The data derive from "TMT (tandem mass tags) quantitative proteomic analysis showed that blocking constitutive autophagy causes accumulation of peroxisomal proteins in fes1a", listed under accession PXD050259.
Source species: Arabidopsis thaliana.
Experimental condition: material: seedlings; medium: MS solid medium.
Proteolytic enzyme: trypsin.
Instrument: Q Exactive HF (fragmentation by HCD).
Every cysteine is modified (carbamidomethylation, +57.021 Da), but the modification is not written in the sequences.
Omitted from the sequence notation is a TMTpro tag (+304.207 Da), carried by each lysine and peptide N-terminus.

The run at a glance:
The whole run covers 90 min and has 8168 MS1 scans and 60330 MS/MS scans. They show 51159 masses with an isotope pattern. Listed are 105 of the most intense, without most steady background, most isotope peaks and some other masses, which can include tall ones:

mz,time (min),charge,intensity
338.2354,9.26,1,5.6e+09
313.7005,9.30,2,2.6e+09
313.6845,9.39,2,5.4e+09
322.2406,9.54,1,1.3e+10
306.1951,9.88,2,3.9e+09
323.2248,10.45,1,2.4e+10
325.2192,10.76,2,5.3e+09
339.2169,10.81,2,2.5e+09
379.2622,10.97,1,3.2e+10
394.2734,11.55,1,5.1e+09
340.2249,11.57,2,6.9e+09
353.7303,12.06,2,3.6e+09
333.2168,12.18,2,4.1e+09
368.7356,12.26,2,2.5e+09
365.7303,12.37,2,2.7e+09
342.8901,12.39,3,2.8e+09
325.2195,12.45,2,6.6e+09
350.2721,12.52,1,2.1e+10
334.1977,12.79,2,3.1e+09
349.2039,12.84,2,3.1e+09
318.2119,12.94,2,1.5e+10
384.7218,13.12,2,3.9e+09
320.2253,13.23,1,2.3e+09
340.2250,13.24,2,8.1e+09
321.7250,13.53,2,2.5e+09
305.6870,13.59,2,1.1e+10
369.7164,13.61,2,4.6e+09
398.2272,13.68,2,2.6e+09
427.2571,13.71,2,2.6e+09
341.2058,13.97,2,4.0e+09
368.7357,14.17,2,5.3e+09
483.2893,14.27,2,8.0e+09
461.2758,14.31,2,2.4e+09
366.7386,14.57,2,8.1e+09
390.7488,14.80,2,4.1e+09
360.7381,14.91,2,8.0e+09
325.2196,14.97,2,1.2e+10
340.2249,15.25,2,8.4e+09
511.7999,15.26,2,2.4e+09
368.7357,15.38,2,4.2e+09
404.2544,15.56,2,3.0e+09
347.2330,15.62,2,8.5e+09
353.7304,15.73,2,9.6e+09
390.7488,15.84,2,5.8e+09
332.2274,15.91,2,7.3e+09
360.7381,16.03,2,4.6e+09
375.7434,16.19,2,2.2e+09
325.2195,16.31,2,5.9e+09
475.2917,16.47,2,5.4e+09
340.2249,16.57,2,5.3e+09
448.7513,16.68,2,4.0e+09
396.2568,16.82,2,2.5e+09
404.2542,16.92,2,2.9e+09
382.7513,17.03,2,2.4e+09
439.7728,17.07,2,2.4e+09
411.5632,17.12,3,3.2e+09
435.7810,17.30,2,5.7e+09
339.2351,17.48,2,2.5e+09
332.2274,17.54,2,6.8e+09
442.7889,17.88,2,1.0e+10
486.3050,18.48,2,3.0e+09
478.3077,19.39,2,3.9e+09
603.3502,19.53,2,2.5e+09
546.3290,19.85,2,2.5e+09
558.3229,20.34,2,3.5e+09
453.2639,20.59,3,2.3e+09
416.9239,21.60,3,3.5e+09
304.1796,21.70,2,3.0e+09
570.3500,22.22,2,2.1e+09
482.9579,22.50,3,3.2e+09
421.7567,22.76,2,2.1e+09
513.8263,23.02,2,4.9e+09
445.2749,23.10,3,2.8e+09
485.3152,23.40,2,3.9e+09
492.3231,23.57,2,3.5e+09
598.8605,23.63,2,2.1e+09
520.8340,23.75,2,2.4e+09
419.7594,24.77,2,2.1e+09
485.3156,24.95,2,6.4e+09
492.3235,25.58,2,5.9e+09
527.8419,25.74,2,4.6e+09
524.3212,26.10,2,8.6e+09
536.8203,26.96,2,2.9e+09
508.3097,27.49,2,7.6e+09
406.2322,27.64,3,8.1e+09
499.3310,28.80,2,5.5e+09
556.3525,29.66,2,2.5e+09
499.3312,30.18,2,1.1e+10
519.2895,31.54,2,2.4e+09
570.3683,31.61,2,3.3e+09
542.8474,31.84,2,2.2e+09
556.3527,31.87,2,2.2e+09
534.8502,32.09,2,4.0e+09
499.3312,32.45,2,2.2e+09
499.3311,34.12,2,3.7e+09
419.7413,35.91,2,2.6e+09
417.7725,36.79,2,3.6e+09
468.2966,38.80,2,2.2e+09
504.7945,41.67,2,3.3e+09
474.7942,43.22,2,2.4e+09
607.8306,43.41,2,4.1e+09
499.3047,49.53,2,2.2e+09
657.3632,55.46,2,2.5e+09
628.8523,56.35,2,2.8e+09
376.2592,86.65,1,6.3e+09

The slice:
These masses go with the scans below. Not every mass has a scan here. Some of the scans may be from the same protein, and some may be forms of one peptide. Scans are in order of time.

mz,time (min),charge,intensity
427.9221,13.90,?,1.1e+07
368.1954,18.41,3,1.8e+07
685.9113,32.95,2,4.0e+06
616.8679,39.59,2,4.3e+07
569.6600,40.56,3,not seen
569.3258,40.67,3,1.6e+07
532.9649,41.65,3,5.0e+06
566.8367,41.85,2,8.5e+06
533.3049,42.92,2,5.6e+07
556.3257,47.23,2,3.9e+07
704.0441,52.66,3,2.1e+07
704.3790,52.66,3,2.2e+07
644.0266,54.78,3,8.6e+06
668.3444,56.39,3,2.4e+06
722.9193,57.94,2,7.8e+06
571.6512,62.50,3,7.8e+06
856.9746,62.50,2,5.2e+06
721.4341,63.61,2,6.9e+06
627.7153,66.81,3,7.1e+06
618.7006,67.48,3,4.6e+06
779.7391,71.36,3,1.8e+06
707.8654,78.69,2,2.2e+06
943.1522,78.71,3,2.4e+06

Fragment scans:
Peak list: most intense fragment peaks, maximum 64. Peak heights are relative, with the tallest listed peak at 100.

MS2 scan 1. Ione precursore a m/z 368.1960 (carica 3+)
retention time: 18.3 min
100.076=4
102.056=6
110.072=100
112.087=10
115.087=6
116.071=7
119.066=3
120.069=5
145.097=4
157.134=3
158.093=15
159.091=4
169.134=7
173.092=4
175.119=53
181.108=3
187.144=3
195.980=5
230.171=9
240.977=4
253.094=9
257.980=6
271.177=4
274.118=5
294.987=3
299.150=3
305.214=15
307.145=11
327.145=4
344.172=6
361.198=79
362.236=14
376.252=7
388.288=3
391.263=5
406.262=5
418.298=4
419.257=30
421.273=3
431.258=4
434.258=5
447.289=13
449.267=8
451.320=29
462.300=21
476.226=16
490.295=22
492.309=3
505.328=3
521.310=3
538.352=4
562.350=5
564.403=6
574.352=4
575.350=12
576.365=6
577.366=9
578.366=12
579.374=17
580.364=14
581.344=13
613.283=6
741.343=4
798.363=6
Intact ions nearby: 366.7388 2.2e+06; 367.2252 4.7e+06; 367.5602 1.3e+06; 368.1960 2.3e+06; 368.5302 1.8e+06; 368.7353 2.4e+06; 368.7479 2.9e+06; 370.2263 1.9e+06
Fragment annotation: 175.119 y1 +R; 361.198 y2 +W; 476.226 y3 +D; 613.283 y4 +H; 307.145 y4(2+); 741.343 y6 +GA; 362.236 b1 +G; 419.257 b2 +G; 490.295 b3 +A; 158.093 y1-NH3; 344.172 y2-NH3; 391.263 a2; 462.300 a3; 253.094 int HD; 110.072 immonium H; 112.087 immonium R-NH3; 159.091 immonium W; 305.214 intact tag
Best hit: GGAHDWR
Probability correct: 99%
Close rivals: -
Protein: Outer envelope pore protein 16-2, chloroplastic (OEP162, Q0WMZ5)

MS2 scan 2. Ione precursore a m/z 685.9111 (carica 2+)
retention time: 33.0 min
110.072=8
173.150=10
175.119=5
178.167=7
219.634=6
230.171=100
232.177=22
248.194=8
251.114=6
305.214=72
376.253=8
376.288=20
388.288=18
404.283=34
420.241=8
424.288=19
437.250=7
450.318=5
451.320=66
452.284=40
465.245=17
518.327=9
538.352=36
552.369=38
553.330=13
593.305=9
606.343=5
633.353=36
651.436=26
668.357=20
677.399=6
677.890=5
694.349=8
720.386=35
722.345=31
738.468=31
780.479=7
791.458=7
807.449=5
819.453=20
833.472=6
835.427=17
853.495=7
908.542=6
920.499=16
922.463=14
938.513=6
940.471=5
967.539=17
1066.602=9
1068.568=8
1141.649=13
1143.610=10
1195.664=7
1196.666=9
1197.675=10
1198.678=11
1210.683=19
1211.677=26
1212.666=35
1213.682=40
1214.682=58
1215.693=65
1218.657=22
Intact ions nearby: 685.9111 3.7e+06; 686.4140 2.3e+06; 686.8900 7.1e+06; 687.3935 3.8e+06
Fragment annotation: 451.320 y1 +K; 538.352 y2 +S; 651.436 y3 +L; 376.253 b1 +A; 606.343 b3 +TE; 720.386 b4 +N; 833.472 b5 +L; 920.499 b6 +S; 677.399 precursor-NH3(2+); 305.214 intact tag
Best hit: ATENLSK
Probability correct: 25%
Close rivals: ANETISK (20%); none of these (55%)
Protein: Senescence domain-containing protein (At3g21600, A0A5S9XEC3), if the peptide is right

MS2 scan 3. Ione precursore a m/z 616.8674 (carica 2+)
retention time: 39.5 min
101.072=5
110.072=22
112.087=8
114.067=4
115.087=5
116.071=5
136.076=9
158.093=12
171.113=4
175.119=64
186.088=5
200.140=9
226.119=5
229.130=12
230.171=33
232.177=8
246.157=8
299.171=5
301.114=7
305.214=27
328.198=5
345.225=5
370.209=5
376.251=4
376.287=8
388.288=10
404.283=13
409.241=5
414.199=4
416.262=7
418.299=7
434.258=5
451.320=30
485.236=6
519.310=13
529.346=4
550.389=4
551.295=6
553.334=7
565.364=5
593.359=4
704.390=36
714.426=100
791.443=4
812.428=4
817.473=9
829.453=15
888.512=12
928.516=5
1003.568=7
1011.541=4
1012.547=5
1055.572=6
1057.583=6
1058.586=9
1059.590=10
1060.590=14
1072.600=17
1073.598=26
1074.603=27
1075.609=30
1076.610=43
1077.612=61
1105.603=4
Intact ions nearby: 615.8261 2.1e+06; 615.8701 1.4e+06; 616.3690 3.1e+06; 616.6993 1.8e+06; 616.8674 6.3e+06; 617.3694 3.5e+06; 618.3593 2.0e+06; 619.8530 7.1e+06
Fragment annotation: 175.119 y1 +R; 246.157 y2 +A; 345.225 y3 +V; 416.262 y4 +A; 529.346 y5 +L; 714.426 y7 +GQ; 829.453 y8 +D; 404.283 b1 +V; 519.310 b2 +D; 704.390 b4 +GQ; 817.473 b5 +L; 888.512 b6 +A; 158.093 y1-NH3; 229.130 y2-NH3; 328.198 y3-NH3; 812.428 y8-NH3; 376.287 a1; 299.171 int GQL; 301.114 int DGQ; 370.209 int GQLA; 414.199 int DGQL; 101.072 immonium Q; 112.087 immonium R-NH3; 305.214 intact tag
Best hit: VDGQLAVAR
Probability correct: 99%
Close rivals: -
Protein: Probable protein phosphatase 2C 39 (At3g15260, Q9LDA7) (or a close relative)

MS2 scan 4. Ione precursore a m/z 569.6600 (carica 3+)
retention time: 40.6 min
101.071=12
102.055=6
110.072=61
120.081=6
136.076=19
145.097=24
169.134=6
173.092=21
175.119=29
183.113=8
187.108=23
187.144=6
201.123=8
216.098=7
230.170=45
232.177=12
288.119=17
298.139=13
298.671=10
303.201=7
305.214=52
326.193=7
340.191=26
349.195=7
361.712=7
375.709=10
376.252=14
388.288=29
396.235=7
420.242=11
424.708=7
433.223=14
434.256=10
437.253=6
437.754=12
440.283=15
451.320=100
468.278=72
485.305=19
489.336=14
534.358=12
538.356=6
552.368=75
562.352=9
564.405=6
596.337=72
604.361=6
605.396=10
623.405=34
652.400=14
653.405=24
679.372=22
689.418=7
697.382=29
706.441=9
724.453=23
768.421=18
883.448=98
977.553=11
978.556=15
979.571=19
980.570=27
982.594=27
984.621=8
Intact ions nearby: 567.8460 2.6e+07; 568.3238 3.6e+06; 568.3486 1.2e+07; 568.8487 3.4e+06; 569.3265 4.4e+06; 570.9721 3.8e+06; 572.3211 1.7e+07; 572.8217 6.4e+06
Fragment annotation: 451.320 y1 +K; 552.368 y2 +T; 623.405 y3 +A; 724.453 y4 +T; 468.278 b1 +Y; 596.337 b2 +Q; 697.382 b3 +T; 768.421 b4 +A; 883.448 b5 +D; 534.358 y2-H2O; 605.396 y3-H2O; 303.201 y3-H2O(2+); 706.441 y4-H2O; 679.372 b3-H2O; 440.283 a1; 145.097 int TA-CO; 173.092 int TA; 183.113 int VT-H2O; 201.123 int VT; 288.119 int TAD; 101.071 immonium Q; 136.076 immonium Y; 305.214 intact tag
Best hit: YQTADVTATK as its M+1 isotope
Probability correct: 99%
Close rivals: -
Protein: DEAD-box ATP-dependent RNA helicase 12 (RH12, Q9M2E0)

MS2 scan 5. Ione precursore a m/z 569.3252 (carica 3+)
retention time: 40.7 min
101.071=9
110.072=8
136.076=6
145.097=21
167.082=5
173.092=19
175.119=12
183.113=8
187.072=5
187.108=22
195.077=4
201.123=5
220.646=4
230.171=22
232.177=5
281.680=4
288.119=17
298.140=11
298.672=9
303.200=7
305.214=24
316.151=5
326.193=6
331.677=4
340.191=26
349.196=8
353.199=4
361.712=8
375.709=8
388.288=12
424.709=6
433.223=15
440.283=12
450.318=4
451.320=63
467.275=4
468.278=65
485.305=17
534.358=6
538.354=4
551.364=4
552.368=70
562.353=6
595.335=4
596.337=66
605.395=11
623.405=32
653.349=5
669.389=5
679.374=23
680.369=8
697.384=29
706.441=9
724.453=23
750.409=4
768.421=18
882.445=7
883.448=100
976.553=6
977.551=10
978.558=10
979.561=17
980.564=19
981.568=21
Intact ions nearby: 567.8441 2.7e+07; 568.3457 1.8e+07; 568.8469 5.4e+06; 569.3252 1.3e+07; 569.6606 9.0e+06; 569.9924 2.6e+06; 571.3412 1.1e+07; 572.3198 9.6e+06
Fragment annotation: 451.320 y1 +K; 552.368 y2 +T; 623.405 y3 +A; 724.453 y4 +T; 468.278 b1 +Y; 596.337 b2 +Q; 697.384 b3 +T; 768.421 b4 +A; 883.448 b5 +D; 534.358 y2-H2O; 605.395 y3-H2O; 303.200 y3-H2O(2+); 706.441 y4-H2O; 679.374 b3-H2O; 750.409 b4-H2O; 440.283 a1; 669.389 a3; 145.097 int TA-CO; 173.092 int TA; 183.113 int VT-H2O; 187.072 int AD; 201.123 int VT; 288.119 int TAD; 298.140 int DVT-H2O; 316.151 int DVT; 101.071 immonium Q; 136.076 immonium Y; 305.214 intact tag
Best hit: YQTADVTATK
Probability correct: 99%
Close rivals: -
Protein: DEAD-box ATP-dependent RNA helicase 12 (RH12, Q9M2E0)

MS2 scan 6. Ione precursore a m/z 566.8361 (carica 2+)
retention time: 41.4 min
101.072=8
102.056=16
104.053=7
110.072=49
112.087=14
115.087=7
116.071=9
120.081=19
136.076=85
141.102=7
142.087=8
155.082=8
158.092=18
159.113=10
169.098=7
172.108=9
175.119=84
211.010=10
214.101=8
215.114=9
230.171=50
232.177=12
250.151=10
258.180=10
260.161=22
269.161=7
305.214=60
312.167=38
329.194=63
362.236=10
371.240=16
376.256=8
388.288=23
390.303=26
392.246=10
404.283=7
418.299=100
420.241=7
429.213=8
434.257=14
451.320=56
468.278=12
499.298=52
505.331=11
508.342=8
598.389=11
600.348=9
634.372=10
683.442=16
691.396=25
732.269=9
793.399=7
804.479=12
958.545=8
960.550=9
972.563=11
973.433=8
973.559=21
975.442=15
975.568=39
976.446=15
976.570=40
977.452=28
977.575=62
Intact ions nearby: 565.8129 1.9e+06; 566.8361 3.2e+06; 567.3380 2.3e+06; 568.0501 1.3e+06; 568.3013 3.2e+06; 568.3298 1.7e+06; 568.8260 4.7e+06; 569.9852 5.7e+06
Fragment annotation: 175.119 y1 +R; 329.194 y3 +PG; 499.298 y5 +GI; 250.151 y5(2+); 392.246 b1 +S; 505.331 b2 +L; 634.372 b3 +E; 691.396 b4 +G; 804.479 b5 +I; 958.545 b7 +PG; 158.092 y1-NH3; 215.114 y2-NH3; 312.167 y3-NH3; 102.056 immonium E; 112.087 immonium R-NH3; 305.214 intact tag
Best hit: SLEGIPGR
Probability correct: 99%
Close rivals: -
Protein: Zinc finger BED domain-containing protein DAYSLEEPER (HAT, Q9M2N5)

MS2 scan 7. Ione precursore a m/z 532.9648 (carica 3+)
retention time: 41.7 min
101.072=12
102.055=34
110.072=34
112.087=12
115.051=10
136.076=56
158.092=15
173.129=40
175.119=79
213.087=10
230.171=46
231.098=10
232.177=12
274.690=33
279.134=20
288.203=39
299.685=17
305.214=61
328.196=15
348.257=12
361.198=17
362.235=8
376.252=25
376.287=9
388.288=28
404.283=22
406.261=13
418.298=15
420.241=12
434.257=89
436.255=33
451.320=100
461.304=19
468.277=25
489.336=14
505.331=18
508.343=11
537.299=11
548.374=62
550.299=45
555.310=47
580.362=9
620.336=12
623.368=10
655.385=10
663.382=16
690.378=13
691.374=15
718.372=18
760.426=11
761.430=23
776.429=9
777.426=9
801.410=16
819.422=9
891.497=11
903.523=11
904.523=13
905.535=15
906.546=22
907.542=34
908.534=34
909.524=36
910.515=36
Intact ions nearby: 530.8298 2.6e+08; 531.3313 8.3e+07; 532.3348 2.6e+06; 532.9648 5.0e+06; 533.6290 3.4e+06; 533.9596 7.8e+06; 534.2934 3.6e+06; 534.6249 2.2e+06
Fragment annotation: 451.320 y1 +K; 548.374 y2 +P; 274.690 y2(2+); 468.277 b1 +Y; 555.310 b2 +S; 718.372 b3 +Y; 819.422 b4 +T; 761.430 y4-NH3; 537.299 b2-H2O; 801.410 b4-H2O; 690.378 a3; 102.055 immonium E; 136.076 immonium Y; 305.214 intact tag
Best hit: YSYTETPK
Probability correct: 99%
Close rivals: -
Protein: CRS2-associated factor 1, chloroplastic (At2g20020, Q9SL79)

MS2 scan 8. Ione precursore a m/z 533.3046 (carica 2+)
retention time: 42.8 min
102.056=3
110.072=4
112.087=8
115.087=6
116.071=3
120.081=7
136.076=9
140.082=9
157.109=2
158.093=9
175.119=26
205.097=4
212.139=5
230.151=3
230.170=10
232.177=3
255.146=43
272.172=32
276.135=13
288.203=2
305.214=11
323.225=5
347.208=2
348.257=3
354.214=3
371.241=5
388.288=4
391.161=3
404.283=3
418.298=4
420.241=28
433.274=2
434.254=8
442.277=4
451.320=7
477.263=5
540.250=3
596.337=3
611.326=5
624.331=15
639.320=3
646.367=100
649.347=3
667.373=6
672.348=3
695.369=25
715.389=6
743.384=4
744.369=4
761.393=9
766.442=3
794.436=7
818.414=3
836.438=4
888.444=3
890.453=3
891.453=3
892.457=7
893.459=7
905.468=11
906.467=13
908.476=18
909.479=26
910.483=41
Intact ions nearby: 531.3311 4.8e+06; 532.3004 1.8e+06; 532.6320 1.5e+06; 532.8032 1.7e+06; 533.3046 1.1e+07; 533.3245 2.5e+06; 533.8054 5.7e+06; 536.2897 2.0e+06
Fragment annotation: 175.119 y1 +R; 272.172 y2 +P; 371.241 y3 +V; 442.277 y4 +A; 646.367 y6 +GF; 420.241 b1 +N[+0.9840]; 477.263 b2 +G; 624.331 b3 +F; 695.369 b4 +A; 794.436 b5 +V; 157.109 y1-H2O; 158.093 y1-NH3; 255.146 y2-NH3; 354.214 y3-NH3; 596.337 a3; 667.373 a4; 766.442 a5; 205.097 int GF; 276.135 int GFA; 112.087 immonium R-NH3; 120.081 immonium F; 305.214 intact tag
Best hit: N[+0.9840]GFAVPR
Probability correct: 99%
Close rivals: -
Protein: hypothetical protein (AT9943_LOCUS613, A0A7G2DV64)

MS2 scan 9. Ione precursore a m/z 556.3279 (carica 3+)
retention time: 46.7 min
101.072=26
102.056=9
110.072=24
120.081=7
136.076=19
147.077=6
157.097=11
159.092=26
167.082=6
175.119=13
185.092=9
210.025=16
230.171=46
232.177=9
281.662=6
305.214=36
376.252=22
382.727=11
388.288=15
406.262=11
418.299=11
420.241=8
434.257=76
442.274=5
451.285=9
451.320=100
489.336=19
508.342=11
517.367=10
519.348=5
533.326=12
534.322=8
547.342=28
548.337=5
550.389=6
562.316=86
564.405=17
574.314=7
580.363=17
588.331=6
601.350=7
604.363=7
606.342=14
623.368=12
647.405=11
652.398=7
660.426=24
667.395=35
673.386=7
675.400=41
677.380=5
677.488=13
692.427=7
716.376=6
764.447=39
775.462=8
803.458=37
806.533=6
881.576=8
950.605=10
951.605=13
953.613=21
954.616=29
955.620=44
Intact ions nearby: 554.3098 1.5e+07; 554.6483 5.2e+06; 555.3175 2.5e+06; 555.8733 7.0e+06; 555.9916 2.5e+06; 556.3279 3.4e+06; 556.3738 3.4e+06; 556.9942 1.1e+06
Fragment annotation: 451.320 y1 +K; 580.363 y2 +E; 667.395 y3 +S; 764.447 y4 +P; 382.727 y4(2+); 434.257 b1 +E; 562.316 b2 +Q; 675.400 b3 +L; 803.458 b4 +Q; 406.262 a1; 534.322 a2; 647.405 a3; 775.462 a4; 101.072 immonium Q; 102.056 immonium E; 305.214 intact tag
Best hit: EQLQVPSEK as its M+1 isotope
Probability correct: 99%
Close rivals: -
Protein: Zinc finger BED domain-containing protein DAYSLEEPER (HAT, Q9M2N5)

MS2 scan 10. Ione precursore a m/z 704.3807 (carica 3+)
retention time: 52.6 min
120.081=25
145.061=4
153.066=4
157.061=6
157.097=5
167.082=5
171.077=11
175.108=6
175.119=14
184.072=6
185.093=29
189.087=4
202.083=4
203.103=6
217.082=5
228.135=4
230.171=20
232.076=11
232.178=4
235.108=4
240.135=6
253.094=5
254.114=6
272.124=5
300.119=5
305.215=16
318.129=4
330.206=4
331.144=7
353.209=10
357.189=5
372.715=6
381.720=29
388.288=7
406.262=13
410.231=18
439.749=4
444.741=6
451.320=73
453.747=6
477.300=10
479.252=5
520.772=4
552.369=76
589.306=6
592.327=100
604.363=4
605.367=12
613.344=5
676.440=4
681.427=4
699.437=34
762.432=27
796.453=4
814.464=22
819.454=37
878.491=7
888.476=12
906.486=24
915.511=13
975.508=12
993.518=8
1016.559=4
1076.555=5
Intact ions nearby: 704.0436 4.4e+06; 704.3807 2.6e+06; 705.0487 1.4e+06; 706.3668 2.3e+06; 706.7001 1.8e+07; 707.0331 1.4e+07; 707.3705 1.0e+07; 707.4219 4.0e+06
Fragment annotation: 451.320 y1 +K; 552.369 y2 +T; 699.437 y3 +F; 814.464 y4 +D; 915.511 y5 +T; 1016.559 y6 +T; 406.262 b1 +T; 477.300 b2 +A; 592.327 b3 +D; 762.432 b5 +LG; 819.454 b6 +G; 906.486 b7 +S; 993.518 b8 +S; 681.427 y3-H2O; 796.453 y4-H2O; 888.476 b7-H2O; 975.508 b8-H2O; 1076.555 b9-H2O; 878.491 a7; 145.061 int GS; 171.077 int ST-H2O; 175.108 int TT-CO; 184.072 int GGS-H2O; 185.093 int TT-H2O; 189.087 int ST; 202.083 int GGS; 203.103 int TT; 217.082 int TD; 228.135 int LGG; 300.119 int TTD-H2O; 318.129 int TTD; 120.081 immonium F; 305.215 intact tag
Best hit: TADLGGSSTTTDFTK as its M+1 isotope
Probability correct: 99%
Close rivals: -
Protein: Isocitrate dehydrogenase [NAD] catalytic subunit 6, mitochondrial (IDH6, Q8LG77)

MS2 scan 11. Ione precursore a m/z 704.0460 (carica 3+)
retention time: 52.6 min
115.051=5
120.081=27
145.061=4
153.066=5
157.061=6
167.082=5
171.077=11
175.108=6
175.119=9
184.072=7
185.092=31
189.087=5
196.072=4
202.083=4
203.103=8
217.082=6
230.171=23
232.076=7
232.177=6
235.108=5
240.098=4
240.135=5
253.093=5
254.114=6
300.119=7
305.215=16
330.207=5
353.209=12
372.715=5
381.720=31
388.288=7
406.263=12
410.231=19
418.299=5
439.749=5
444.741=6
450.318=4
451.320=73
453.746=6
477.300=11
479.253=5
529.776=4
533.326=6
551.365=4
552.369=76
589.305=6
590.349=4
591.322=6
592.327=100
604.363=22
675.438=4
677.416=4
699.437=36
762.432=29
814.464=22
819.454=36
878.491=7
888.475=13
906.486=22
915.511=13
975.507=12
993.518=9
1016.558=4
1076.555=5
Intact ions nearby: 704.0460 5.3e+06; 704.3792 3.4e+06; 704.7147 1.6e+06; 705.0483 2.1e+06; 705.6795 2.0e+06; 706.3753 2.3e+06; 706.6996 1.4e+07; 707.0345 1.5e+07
Fragment annotation: 451.320 y1 +K; 552.369 y2 +T; 699.437 y3 +F; 814.464 y4 +D; 915.511 y5 +T; 1016.558 y6 +T; 406.263 b1 +T; 477.300 b2 +A; 592.327 b3 +D; 762.432 b5 +LG; 819.454 b6 +G; 906.486 b7 +S; 993.518 b8 +S; 888.475 b7-H2O; 975.507 b8-H2O; 1076.555 b9-H2O; 878.491 a7; 115.051 int GG; 145.061 int GS; 171.077 int ST-H2O; 175.108 int TT-CO; 184.072 int GGS-H2O; 185.092 int TT-H2O; 189.087 int ST; 202.083 int GGS; 203.103 int TT; 217.082 int TD; 120.081 immonium F; 305.215 intact tag
Best hit: TADLGGSSTTTDFTK
Probability correct: 99%
Close rivals: -
Protein: Isocitrate dehydrogenase [NAD] catalytic subunit 6, mitochondrial (IDH6, Q8LG77)

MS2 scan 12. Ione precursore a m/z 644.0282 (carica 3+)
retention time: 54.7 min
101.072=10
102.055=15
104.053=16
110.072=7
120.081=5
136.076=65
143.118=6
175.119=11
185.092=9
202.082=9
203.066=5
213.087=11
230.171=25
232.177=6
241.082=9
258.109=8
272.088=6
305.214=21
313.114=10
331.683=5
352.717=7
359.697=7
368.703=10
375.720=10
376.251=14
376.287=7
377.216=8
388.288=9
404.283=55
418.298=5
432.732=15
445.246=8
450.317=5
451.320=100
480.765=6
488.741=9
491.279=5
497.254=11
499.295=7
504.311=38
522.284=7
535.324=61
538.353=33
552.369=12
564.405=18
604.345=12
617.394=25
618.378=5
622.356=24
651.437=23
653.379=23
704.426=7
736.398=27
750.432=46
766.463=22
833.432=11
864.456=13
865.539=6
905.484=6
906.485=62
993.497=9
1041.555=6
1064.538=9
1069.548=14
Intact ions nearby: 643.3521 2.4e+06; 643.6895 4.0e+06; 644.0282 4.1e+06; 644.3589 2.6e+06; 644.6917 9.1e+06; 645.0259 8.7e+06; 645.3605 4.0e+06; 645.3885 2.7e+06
Fragment annotation: 451.320 y1 +K; 564.405 y2 +I; 651.437 y3 +S; 766.463 y4 +D; 865.539 y5 +V; 404.283 b1 +V; 535.324 b2 +M; 622.356 b3 +S; 736.398 b4 +N; 864.456 b5 +Q; 993.497 b6 +E; 1064.538 b7 +A; 604.345 b3-H2O; 376.287 a1; 101.072 immonium Q; 102.055 immonium E; 104.053 immonium M; 305.214 intact tag
Best hit: VMSNQEAVDSIK as its M+1 isotope
Probability correct: 99%
Close rivals: -
Protein: Probable protein phosphatase 2C 39 (At3g15260, Q9LDA7)

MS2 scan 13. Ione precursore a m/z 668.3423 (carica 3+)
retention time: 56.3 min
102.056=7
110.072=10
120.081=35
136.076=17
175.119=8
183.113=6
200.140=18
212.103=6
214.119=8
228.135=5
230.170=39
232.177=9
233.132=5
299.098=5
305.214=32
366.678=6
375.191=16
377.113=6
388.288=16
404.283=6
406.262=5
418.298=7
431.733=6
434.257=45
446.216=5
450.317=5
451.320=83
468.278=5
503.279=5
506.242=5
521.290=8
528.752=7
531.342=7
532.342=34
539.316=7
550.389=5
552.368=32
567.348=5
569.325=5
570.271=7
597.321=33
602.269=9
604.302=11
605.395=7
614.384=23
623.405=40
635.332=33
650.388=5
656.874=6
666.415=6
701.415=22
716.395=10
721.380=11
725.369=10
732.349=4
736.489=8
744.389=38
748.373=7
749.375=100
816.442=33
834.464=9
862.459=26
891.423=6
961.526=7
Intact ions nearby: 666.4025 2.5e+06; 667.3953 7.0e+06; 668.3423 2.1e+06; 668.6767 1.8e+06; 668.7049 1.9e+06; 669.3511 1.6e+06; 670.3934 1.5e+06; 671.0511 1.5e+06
Fragment annotation: 451.320 y1 +K; 552.368 y2 +T; 623.405 y3 +A; 736.489 y4 +I; 434.257 b1 +E; 597.321 b2 +Y; 744.389 b3 +F; 891.423 b4 +M[+15.9949]; 605.395 y3-H2O; 406.262 a1; 569.325 a2; 716.395 a3; 377.113 int M[+15.9949]DN; 102.056 immonium E; 120.081 immonium F; 136.076 immonium Y; 305.214 intact tag
Best hit: EYFM[+15.9949]DNM[+15.9949]IATK
Probability correct: 99%
Close rivals: -
Protein: Uncharacterized protein (At3g53560, A0A384KTJ9)

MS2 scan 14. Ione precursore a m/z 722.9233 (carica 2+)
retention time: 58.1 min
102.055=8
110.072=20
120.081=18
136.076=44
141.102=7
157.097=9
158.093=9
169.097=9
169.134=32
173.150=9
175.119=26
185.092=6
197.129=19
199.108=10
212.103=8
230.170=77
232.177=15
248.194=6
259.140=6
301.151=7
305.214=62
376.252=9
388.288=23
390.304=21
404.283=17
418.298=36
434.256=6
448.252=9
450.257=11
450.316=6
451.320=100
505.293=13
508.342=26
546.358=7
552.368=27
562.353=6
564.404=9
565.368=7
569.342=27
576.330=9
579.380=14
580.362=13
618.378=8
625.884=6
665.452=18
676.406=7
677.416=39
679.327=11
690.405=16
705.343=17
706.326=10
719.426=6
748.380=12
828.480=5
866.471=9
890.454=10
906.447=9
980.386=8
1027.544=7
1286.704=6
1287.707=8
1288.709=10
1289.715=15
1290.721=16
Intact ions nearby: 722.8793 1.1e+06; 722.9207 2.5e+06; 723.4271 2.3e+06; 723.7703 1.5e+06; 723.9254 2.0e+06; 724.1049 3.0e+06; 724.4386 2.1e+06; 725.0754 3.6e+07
Fragment annotation: 451.320 y1 +K; 508.342 y2 +G; 579.380 y3 +A; 1027.544 y7; 418.298 b1 +I; 565.368 b2 +F; 866.471 b5 +GED; 562.353 y3-NH3; 676.406 y4-H2O; 390.304 a1; 102.055 immonium E; 120.081 immonium F; 305.214 intact tag
Best hit: IFGEDAGK
Probability correct: 90%
Close rivals: -
Protein: Zinc finger BED domain-containing protein DAYSLEEPER (HAT, Q9M2N5)

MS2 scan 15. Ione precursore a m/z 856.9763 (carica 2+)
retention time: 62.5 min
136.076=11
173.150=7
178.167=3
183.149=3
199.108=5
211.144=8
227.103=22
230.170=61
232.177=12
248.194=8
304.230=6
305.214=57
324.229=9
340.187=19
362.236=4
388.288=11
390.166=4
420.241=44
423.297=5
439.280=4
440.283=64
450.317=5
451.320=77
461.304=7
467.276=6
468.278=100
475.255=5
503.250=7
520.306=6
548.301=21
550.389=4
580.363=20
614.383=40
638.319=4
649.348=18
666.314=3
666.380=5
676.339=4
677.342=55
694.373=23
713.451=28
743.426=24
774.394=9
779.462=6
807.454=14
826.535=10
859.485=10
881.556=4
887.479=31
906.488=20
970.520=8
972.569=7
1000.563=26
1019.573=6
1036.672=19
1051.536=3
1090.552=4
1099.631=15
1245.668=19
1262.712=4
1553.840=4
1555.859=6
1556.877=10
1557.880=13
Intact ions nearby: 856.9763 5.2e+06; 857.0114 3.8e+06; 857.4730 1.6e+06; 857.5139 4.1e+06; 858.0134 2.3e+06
Fragment annotation: 451.320 y1 +K; 580.363 y2 +E; 743.426 y3 +Y; 906.488 y4 +Y; 1019.573 y5 +I; 1245.668 y7 +PE; 468.278 b1 +Y; 694.373 b3 +PE; 807.454 b4 +I; 970.520 b5 +Y; 440.283 a1; 666.380 a3; 779.462 a4; 340.187 int PEI; 503.250 int PEIY; 666.314 int PEIYY; 136.076 immonium Y; 305.214 intact tag
Best hit: YPEIYYEK
Probability correct: 99%
Close rivals: -
Protein: Isocitrate dehydrogenase [NAD] catalytic subunit 6, mitochondrial (IDH6, Q8LG77)
Likely co-fragmented peptide: DQEPLIVYK [z=2] - 548.301 b2; 614.383 y2; 677.342 b3; 713.451 y3; 774.394 b4; 826.535 y4; 887.479 b5; 1000.563 b6; 1036.672 y6; 1099.631 b7

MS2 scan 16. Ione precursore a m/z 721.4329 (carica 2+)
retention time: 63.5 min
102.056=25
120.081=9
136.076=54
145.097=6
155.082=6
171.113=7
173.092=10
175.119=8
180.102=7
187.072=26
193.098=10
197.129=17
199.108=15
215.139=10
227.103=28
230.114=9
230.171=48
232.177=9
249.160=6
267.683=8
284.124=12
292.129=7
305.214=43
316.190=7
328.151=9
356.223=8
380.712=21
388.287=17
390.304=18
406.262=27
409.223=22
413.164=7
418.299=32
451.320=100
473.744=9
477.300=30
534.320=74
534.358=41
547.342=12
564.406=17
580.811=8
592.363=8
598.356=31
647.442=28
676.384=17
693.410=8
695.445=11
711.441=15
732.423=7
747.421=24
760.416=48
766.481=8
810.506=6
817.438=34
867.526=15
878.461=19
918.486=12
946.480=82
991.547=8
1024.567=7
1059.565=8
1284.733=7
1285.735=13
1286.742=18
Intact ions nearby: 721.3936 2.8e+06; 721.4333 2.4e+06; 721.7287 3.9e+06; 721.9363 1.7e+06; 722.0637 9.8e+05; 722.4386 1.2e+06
Fragment annotation: 451.320 y1 +K; 564.406 y2 +L; 695.445 y3 +M; 766.481 y4 +A; 1024.567 y6 +EE; 418.299 b1 +I; 547.342 b2 +E; 676.384 b3 +E; 747.421 b4 +A; 878.461 b5 +M; 991.547 b6 +L; 390.304 a1; 102.056 immonium E; 305.214 intact tag
Best hit: IEEAMLK
Probability correct: 98%
Close rivals: -
Protein: Uncharacterized protein (At3g53560, A0A384KTJ9)

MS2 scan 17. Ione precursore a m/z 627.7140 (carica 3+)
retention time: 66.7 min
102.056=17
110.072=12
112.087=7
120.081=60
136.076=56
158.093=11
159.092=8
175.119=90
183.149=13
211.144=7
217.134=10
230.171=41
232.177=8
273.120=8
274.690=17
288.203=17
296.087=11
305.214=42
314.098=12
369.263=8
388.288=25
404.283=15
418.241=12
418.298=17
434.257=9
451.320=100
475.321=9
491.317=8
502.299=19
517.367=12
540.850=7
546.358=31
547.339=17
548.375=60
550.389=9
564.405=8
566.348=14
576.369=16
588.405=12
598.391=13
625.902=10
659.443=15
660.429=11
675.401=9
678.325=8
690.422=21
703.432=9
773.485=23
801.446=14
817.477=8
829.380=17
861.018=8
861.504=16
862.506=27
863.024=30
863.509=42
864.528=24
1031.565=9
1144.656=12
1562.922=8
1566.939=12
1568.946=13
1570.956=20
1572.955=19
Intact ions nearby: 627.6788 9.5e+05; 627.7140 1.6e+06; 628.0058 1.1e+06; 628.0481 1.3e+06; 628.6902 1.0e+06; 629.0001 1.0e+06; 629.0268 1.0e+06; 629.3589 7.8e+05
Fragment annotation: 175.119 y1 +R; 502.299 y4 +VID; 801.446 y7 +AVE; 369.263 b1(2+) +K; 540.850 b4(2+) +LTE; 576.369 b5(2+) +A; 625.902 b6(2+) +V; 690.422 b7(2+) +E; 158.093 y1-NH3; 273.120 y2-NH3; 102.056 immonium E; 112.087 immonium R-NH3; 305.214 intact tag
Best hit: KLTEAVEVIDR
Probability correct: 99%
Close rivals: -
Protein: Uncharacterized protein (At3g53560, A0A384KTJ9)

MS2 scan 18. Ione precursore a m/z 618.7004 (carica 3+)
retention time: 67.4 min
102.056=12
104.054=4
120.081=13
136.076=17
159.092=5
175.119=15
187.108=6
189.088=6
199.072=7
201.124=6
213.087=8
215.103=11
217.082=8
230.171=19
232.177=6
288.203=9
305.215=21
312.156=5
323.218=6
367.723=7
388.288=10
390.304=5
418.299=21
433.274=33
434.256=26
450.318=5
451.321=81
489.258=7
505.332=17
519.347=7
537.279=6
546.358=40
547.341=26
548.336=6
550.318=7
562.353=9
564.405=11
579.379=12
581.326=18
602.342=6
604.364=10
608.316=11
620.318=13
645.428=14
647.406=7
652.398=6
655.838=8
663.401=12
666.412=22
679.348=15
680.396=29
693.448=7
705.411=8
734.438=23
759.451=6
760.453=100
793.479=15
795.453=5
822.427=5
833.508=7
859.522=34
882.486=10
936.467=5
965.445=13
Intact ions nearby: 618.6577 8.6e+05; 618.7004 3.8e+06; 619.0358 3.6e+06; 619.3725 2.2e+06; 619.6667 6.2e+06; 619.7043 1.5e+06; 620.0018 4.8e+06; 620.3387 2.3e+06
Fragment annotation: 451.321 y1 +K; 579.379 y2 +Q; 666.412 y3 +S; 795.453 y4 +E; 882.486 y5 +S; 433.274 b1 +Q; 546.358 b2 +I; 645.428 b3 +V; 760.453 b4 +D; 859.522 b5 +V; 562.353 y2-NH3; 102.056 immonium E; 305.215 intact tag
Best hit: QIVDVISESQK
Probability correct: 99%
Close rivals: -
Protein: DEAD-box ATP-dependent RNA helicase 20 (RH20, Q9C718)

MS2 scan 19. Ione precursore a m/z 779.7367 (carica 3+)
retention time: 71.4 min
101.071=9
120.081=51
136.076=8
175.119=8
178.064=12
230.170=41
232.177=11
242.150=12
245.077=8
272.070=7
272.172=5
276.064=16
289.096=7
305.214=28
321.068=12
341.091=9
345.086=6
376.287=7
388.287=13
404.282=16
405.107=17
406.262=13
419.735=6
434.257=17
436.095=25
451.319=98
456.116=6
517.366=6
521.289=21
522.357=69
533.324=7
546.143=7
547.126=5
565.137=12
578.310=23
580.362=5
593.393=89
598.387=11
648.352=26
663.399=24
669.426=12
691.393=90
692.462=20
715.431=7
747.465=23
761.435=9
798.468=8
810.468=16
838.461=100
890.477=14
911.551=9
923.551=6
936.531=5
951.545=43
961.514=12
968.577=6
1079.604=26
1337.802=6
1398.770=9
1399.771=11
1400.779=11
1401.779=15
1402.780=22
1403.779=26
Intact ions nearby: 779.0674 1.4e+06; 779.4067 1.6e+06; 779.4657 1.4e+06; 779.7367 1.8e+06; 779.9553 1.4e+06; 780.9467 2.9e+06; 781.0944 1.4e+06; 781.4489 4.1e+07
Fragment annotation: 451.319 y1 +K; 522.357 y2 +A; 593.393 y3 +A; 692.462 y4 +V; 936.531 y6 +DE; 406.262 b1 +T; 521.289 b2 +D; 578.310 b3 +G; 691.393 b4 +L; 838.461 b5 +F; 951.545 b6 +L; 1079.604 b7 +Q; 663.399 a4; 810.468 a5; 923.551 a6; 242.150 int LQ; 245.077 int DE; 276.064 int CD; 289.096 int QC; 321.068 int CC; 405.107 int CDE; 436.095 int CCD; 565.137 int CCDE; 101.071 immonium Q; 120.081 immonium F; 305.214 intact tag
Best hit: TDGLFLQCCDEVAAK as its M+2 isotope
Probability correct: 99%
Close rivals: -
Protein: Isocitrate dehydrogenase [NAD] catalytic subunit 6, mitochondrial (IDH6, Q8LG77)

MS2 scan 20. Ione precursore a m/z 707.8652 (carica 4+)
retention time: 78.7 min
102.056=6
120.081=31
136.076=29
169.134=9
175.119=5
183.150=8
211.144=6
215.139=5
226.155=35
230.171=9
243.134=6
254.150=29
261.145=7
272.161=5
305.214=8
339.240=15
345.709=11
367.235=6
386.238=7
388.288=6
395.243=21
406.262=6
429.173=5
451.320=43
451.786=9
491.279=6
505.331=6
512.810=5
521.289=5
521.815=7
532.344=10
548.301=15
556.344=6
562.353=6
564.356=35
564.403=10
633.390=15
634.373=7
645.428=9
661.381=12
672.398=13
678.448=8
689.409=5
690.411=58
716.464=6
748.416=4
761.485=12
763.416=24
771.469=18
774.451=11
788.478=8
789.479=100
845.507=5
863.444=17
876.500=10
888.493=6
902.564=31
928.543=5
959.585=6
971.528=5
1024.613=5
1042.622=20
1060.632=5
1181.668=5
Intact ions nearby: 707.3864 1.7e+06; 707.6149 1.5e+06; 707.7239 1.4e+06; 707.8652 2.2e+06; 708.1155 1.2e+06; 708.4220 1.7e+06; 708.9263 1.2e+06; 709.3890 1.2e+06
Fragment annotation: 451.320 y1 +K; 564.403 y2 +L; 678.448 y3 +N; 491.279 b2 +AD; 548.301 b3 +G; 661.381 b4 +L; 748.416 b5 +S; 863.444 b6 +D; 789.479 y4-NH3; 395.243 y4-NH3(2+); 633.390 a4; 102.056 immonium E; 120.081 immonium F; 136.076 immonium Y; 305.214 intact tag
Best hit: ADGLSDFDTYIMETTGQNLK as its M+1 isotope
Probability correct: 90%
Close rivals: -
Protein: Zinc finger BED domain-containing protein DAYSLEEPER (HAT, Q9M2N5)

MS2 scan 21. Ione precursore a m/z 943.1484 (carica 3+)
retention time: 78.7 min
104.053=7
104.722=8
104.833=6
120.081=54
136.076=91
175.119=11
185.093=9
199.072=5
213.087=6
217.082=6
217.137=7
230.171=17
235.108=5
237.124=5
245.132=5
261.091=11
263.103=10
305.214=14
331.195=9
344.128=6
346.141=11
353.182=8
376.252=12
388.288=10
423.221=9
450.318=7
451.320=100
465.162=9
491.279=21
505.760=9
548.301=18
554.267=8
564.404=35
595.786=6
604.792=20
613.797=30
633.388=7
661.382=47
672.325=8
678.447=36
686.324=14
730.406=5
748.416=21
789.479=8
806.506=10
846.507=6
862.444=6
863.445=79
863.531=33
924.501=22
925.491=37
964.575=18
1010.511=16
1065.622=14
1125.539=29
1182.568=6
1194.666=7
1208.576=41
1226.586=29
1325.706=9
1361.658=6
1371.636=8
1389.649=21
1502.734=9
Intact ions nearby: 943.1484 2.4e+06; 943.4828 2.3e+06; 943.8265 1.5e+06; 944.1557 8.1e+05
Fragment annotation: 451.320 y1 +K; 564.404 y2 +L; 678.447 y3 +N; 806.506 y4 +Q; 863.531 y5 +G; 964.575 y6 +T; 1065.622 y7 +T; 1194.666 y8 +E; 1325.706 y9 +M; 376.252 b1 +A; 491.279 b2 +D; 548.301 b3 +G; 661.382 b4 +L; 748.416 b5 +S; 863.445 b6 +D; 1010.511 b7 +F; 1125.539 b8 +D; 1226.586 b9 +T; 1389.649 b10 +Y; 1502.734 b11 +I; 789.479 y4-NH3; 846.507 y5-NH3; 730.406 b5-H2O; 1208.576 b9-H2O; 1371.636 b10-H2O; 633.388 a4; 1361.658 a10; 199.072 int DT-H2O; 217.082 int DT; 217.137 int IM-CO; 235.108 int DF-CO; 245.132 int IM; 261.091 int ME; 263.103 int DF; 465.162 int SDFD; 104.053 immonium M; 120.081 immonium F; 136.076 immonium Y; 305.214 intact tag
Best hit: ADGLSDFDTYIMETTGQNLK
Probability correct: 99%
Close rivals: -
Protein: Zinc finger BED domain-containing protein DAYSLEEPER (HAT, Q9M2N5)

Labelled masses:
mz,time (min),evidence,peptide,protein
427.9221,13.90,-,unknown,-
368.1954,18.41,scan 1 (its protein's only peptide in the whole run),GGAHDWR,OEP162 (rests on one peptide)
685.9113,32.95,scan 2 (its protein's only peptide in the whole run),ATENLSK (only a guess),"Senescence domain-containing protein (A0A5S9XEC3), if the peptide is right (rests on one peptide)"
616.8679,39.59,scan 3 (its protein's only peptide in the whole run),VDGQLAVAR,At3g15260 (or a close relative) (rests on one peptide)
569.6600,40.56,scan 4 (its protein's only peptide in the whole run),YQTADVTATK as its M+1 isotope,RH12 (rests on one peptide)
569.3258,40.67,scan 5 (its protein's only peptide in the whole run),YQTADVTATK,RH12 (rests on one peptide)
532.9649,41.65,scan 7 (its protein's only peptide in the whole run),YSYTETPK,At2g20020 (rests on one peptide)
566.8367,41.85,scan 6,SLEGIPGR,HAT
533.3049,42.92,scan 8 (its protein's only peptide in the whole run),N[+0.9840]GFAVPR,hypothetical protein (A0A7G2DV64) (rests on one peptide)
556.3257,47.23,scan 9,EQLQVPSEK as its M+1 isotope,HAT
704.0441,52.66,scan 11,TADLGGSSTTTDFTK,IDH6
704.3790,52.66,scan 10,TADLGGSSTTTDFTK as its M+1 isotope,IDH6
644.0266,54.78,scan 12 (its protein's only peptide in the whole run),VMSNQEAVDSIK as its M+1 isotope,At3g15260 (rests on one peptide)
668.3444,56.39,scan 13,EYFM[+15.9949]DNM[+15.9949]IATK,Uncharacterized protein (A0A384KTJ9)
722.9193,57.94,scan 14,IFGEDAGK,HAT
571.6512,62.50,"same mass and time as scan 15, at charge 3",YPEIYYEK,IDH6
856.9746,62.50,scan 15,YPEIYYEK,IDH6
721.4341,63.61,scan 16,IEEAMLK,Uncharacterized protein (A0A384KTJ9)
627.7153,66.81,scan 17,KLTEAVEVIDR,Uncharacterized protein (A0A384KTJ9)
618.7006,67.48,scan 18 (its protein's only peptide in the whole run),QIVDVISESQK,RH20 (rests on one peptide)
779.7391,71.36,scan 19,TDGLFLQCCDEVAAK as its M+2 isotope,IDH6
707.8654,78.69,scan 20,ADGLSDFDTYIMETTGQNLK as its M+1 isotope,HAT
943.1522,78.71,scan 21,ADGLSDFDTYIMETTGQNLK,HAT

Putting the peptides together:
- Scans 3 and 12: 2 peptides of Probable protein phosphatase 2C 39 (At3g15260, Q9LDA7). These scans cover residues 198-206 and 245-256 of its 289 residues. 1 of the peptides could also come from a close relative.
- Scans 6, 9, 14, 20 and 21: 4 peptides of Zinc finger BED domain-containing protein DAYSLEEPER (HAT, Q9M2N5). These scans cover residues 225-232, 381-389, 532-539 and 571-590 of its 696 residues.
- Scans 10, 11, 15 and 19: 3 peptides of Isocitrate dehydrogenase [NAD] catalytic subunit 6, mitochondrial (IDH6, Q8LG77). These scans cover residues 219-241 and 354-368 of its 374 residues.
- Scans 13, 16 and 17: 3 peptides of Uncharacterized protein (At3g53560, A0A384KTJ9). These scans cover residues 193-203, 270-276 and 359-369 of its 388 residues.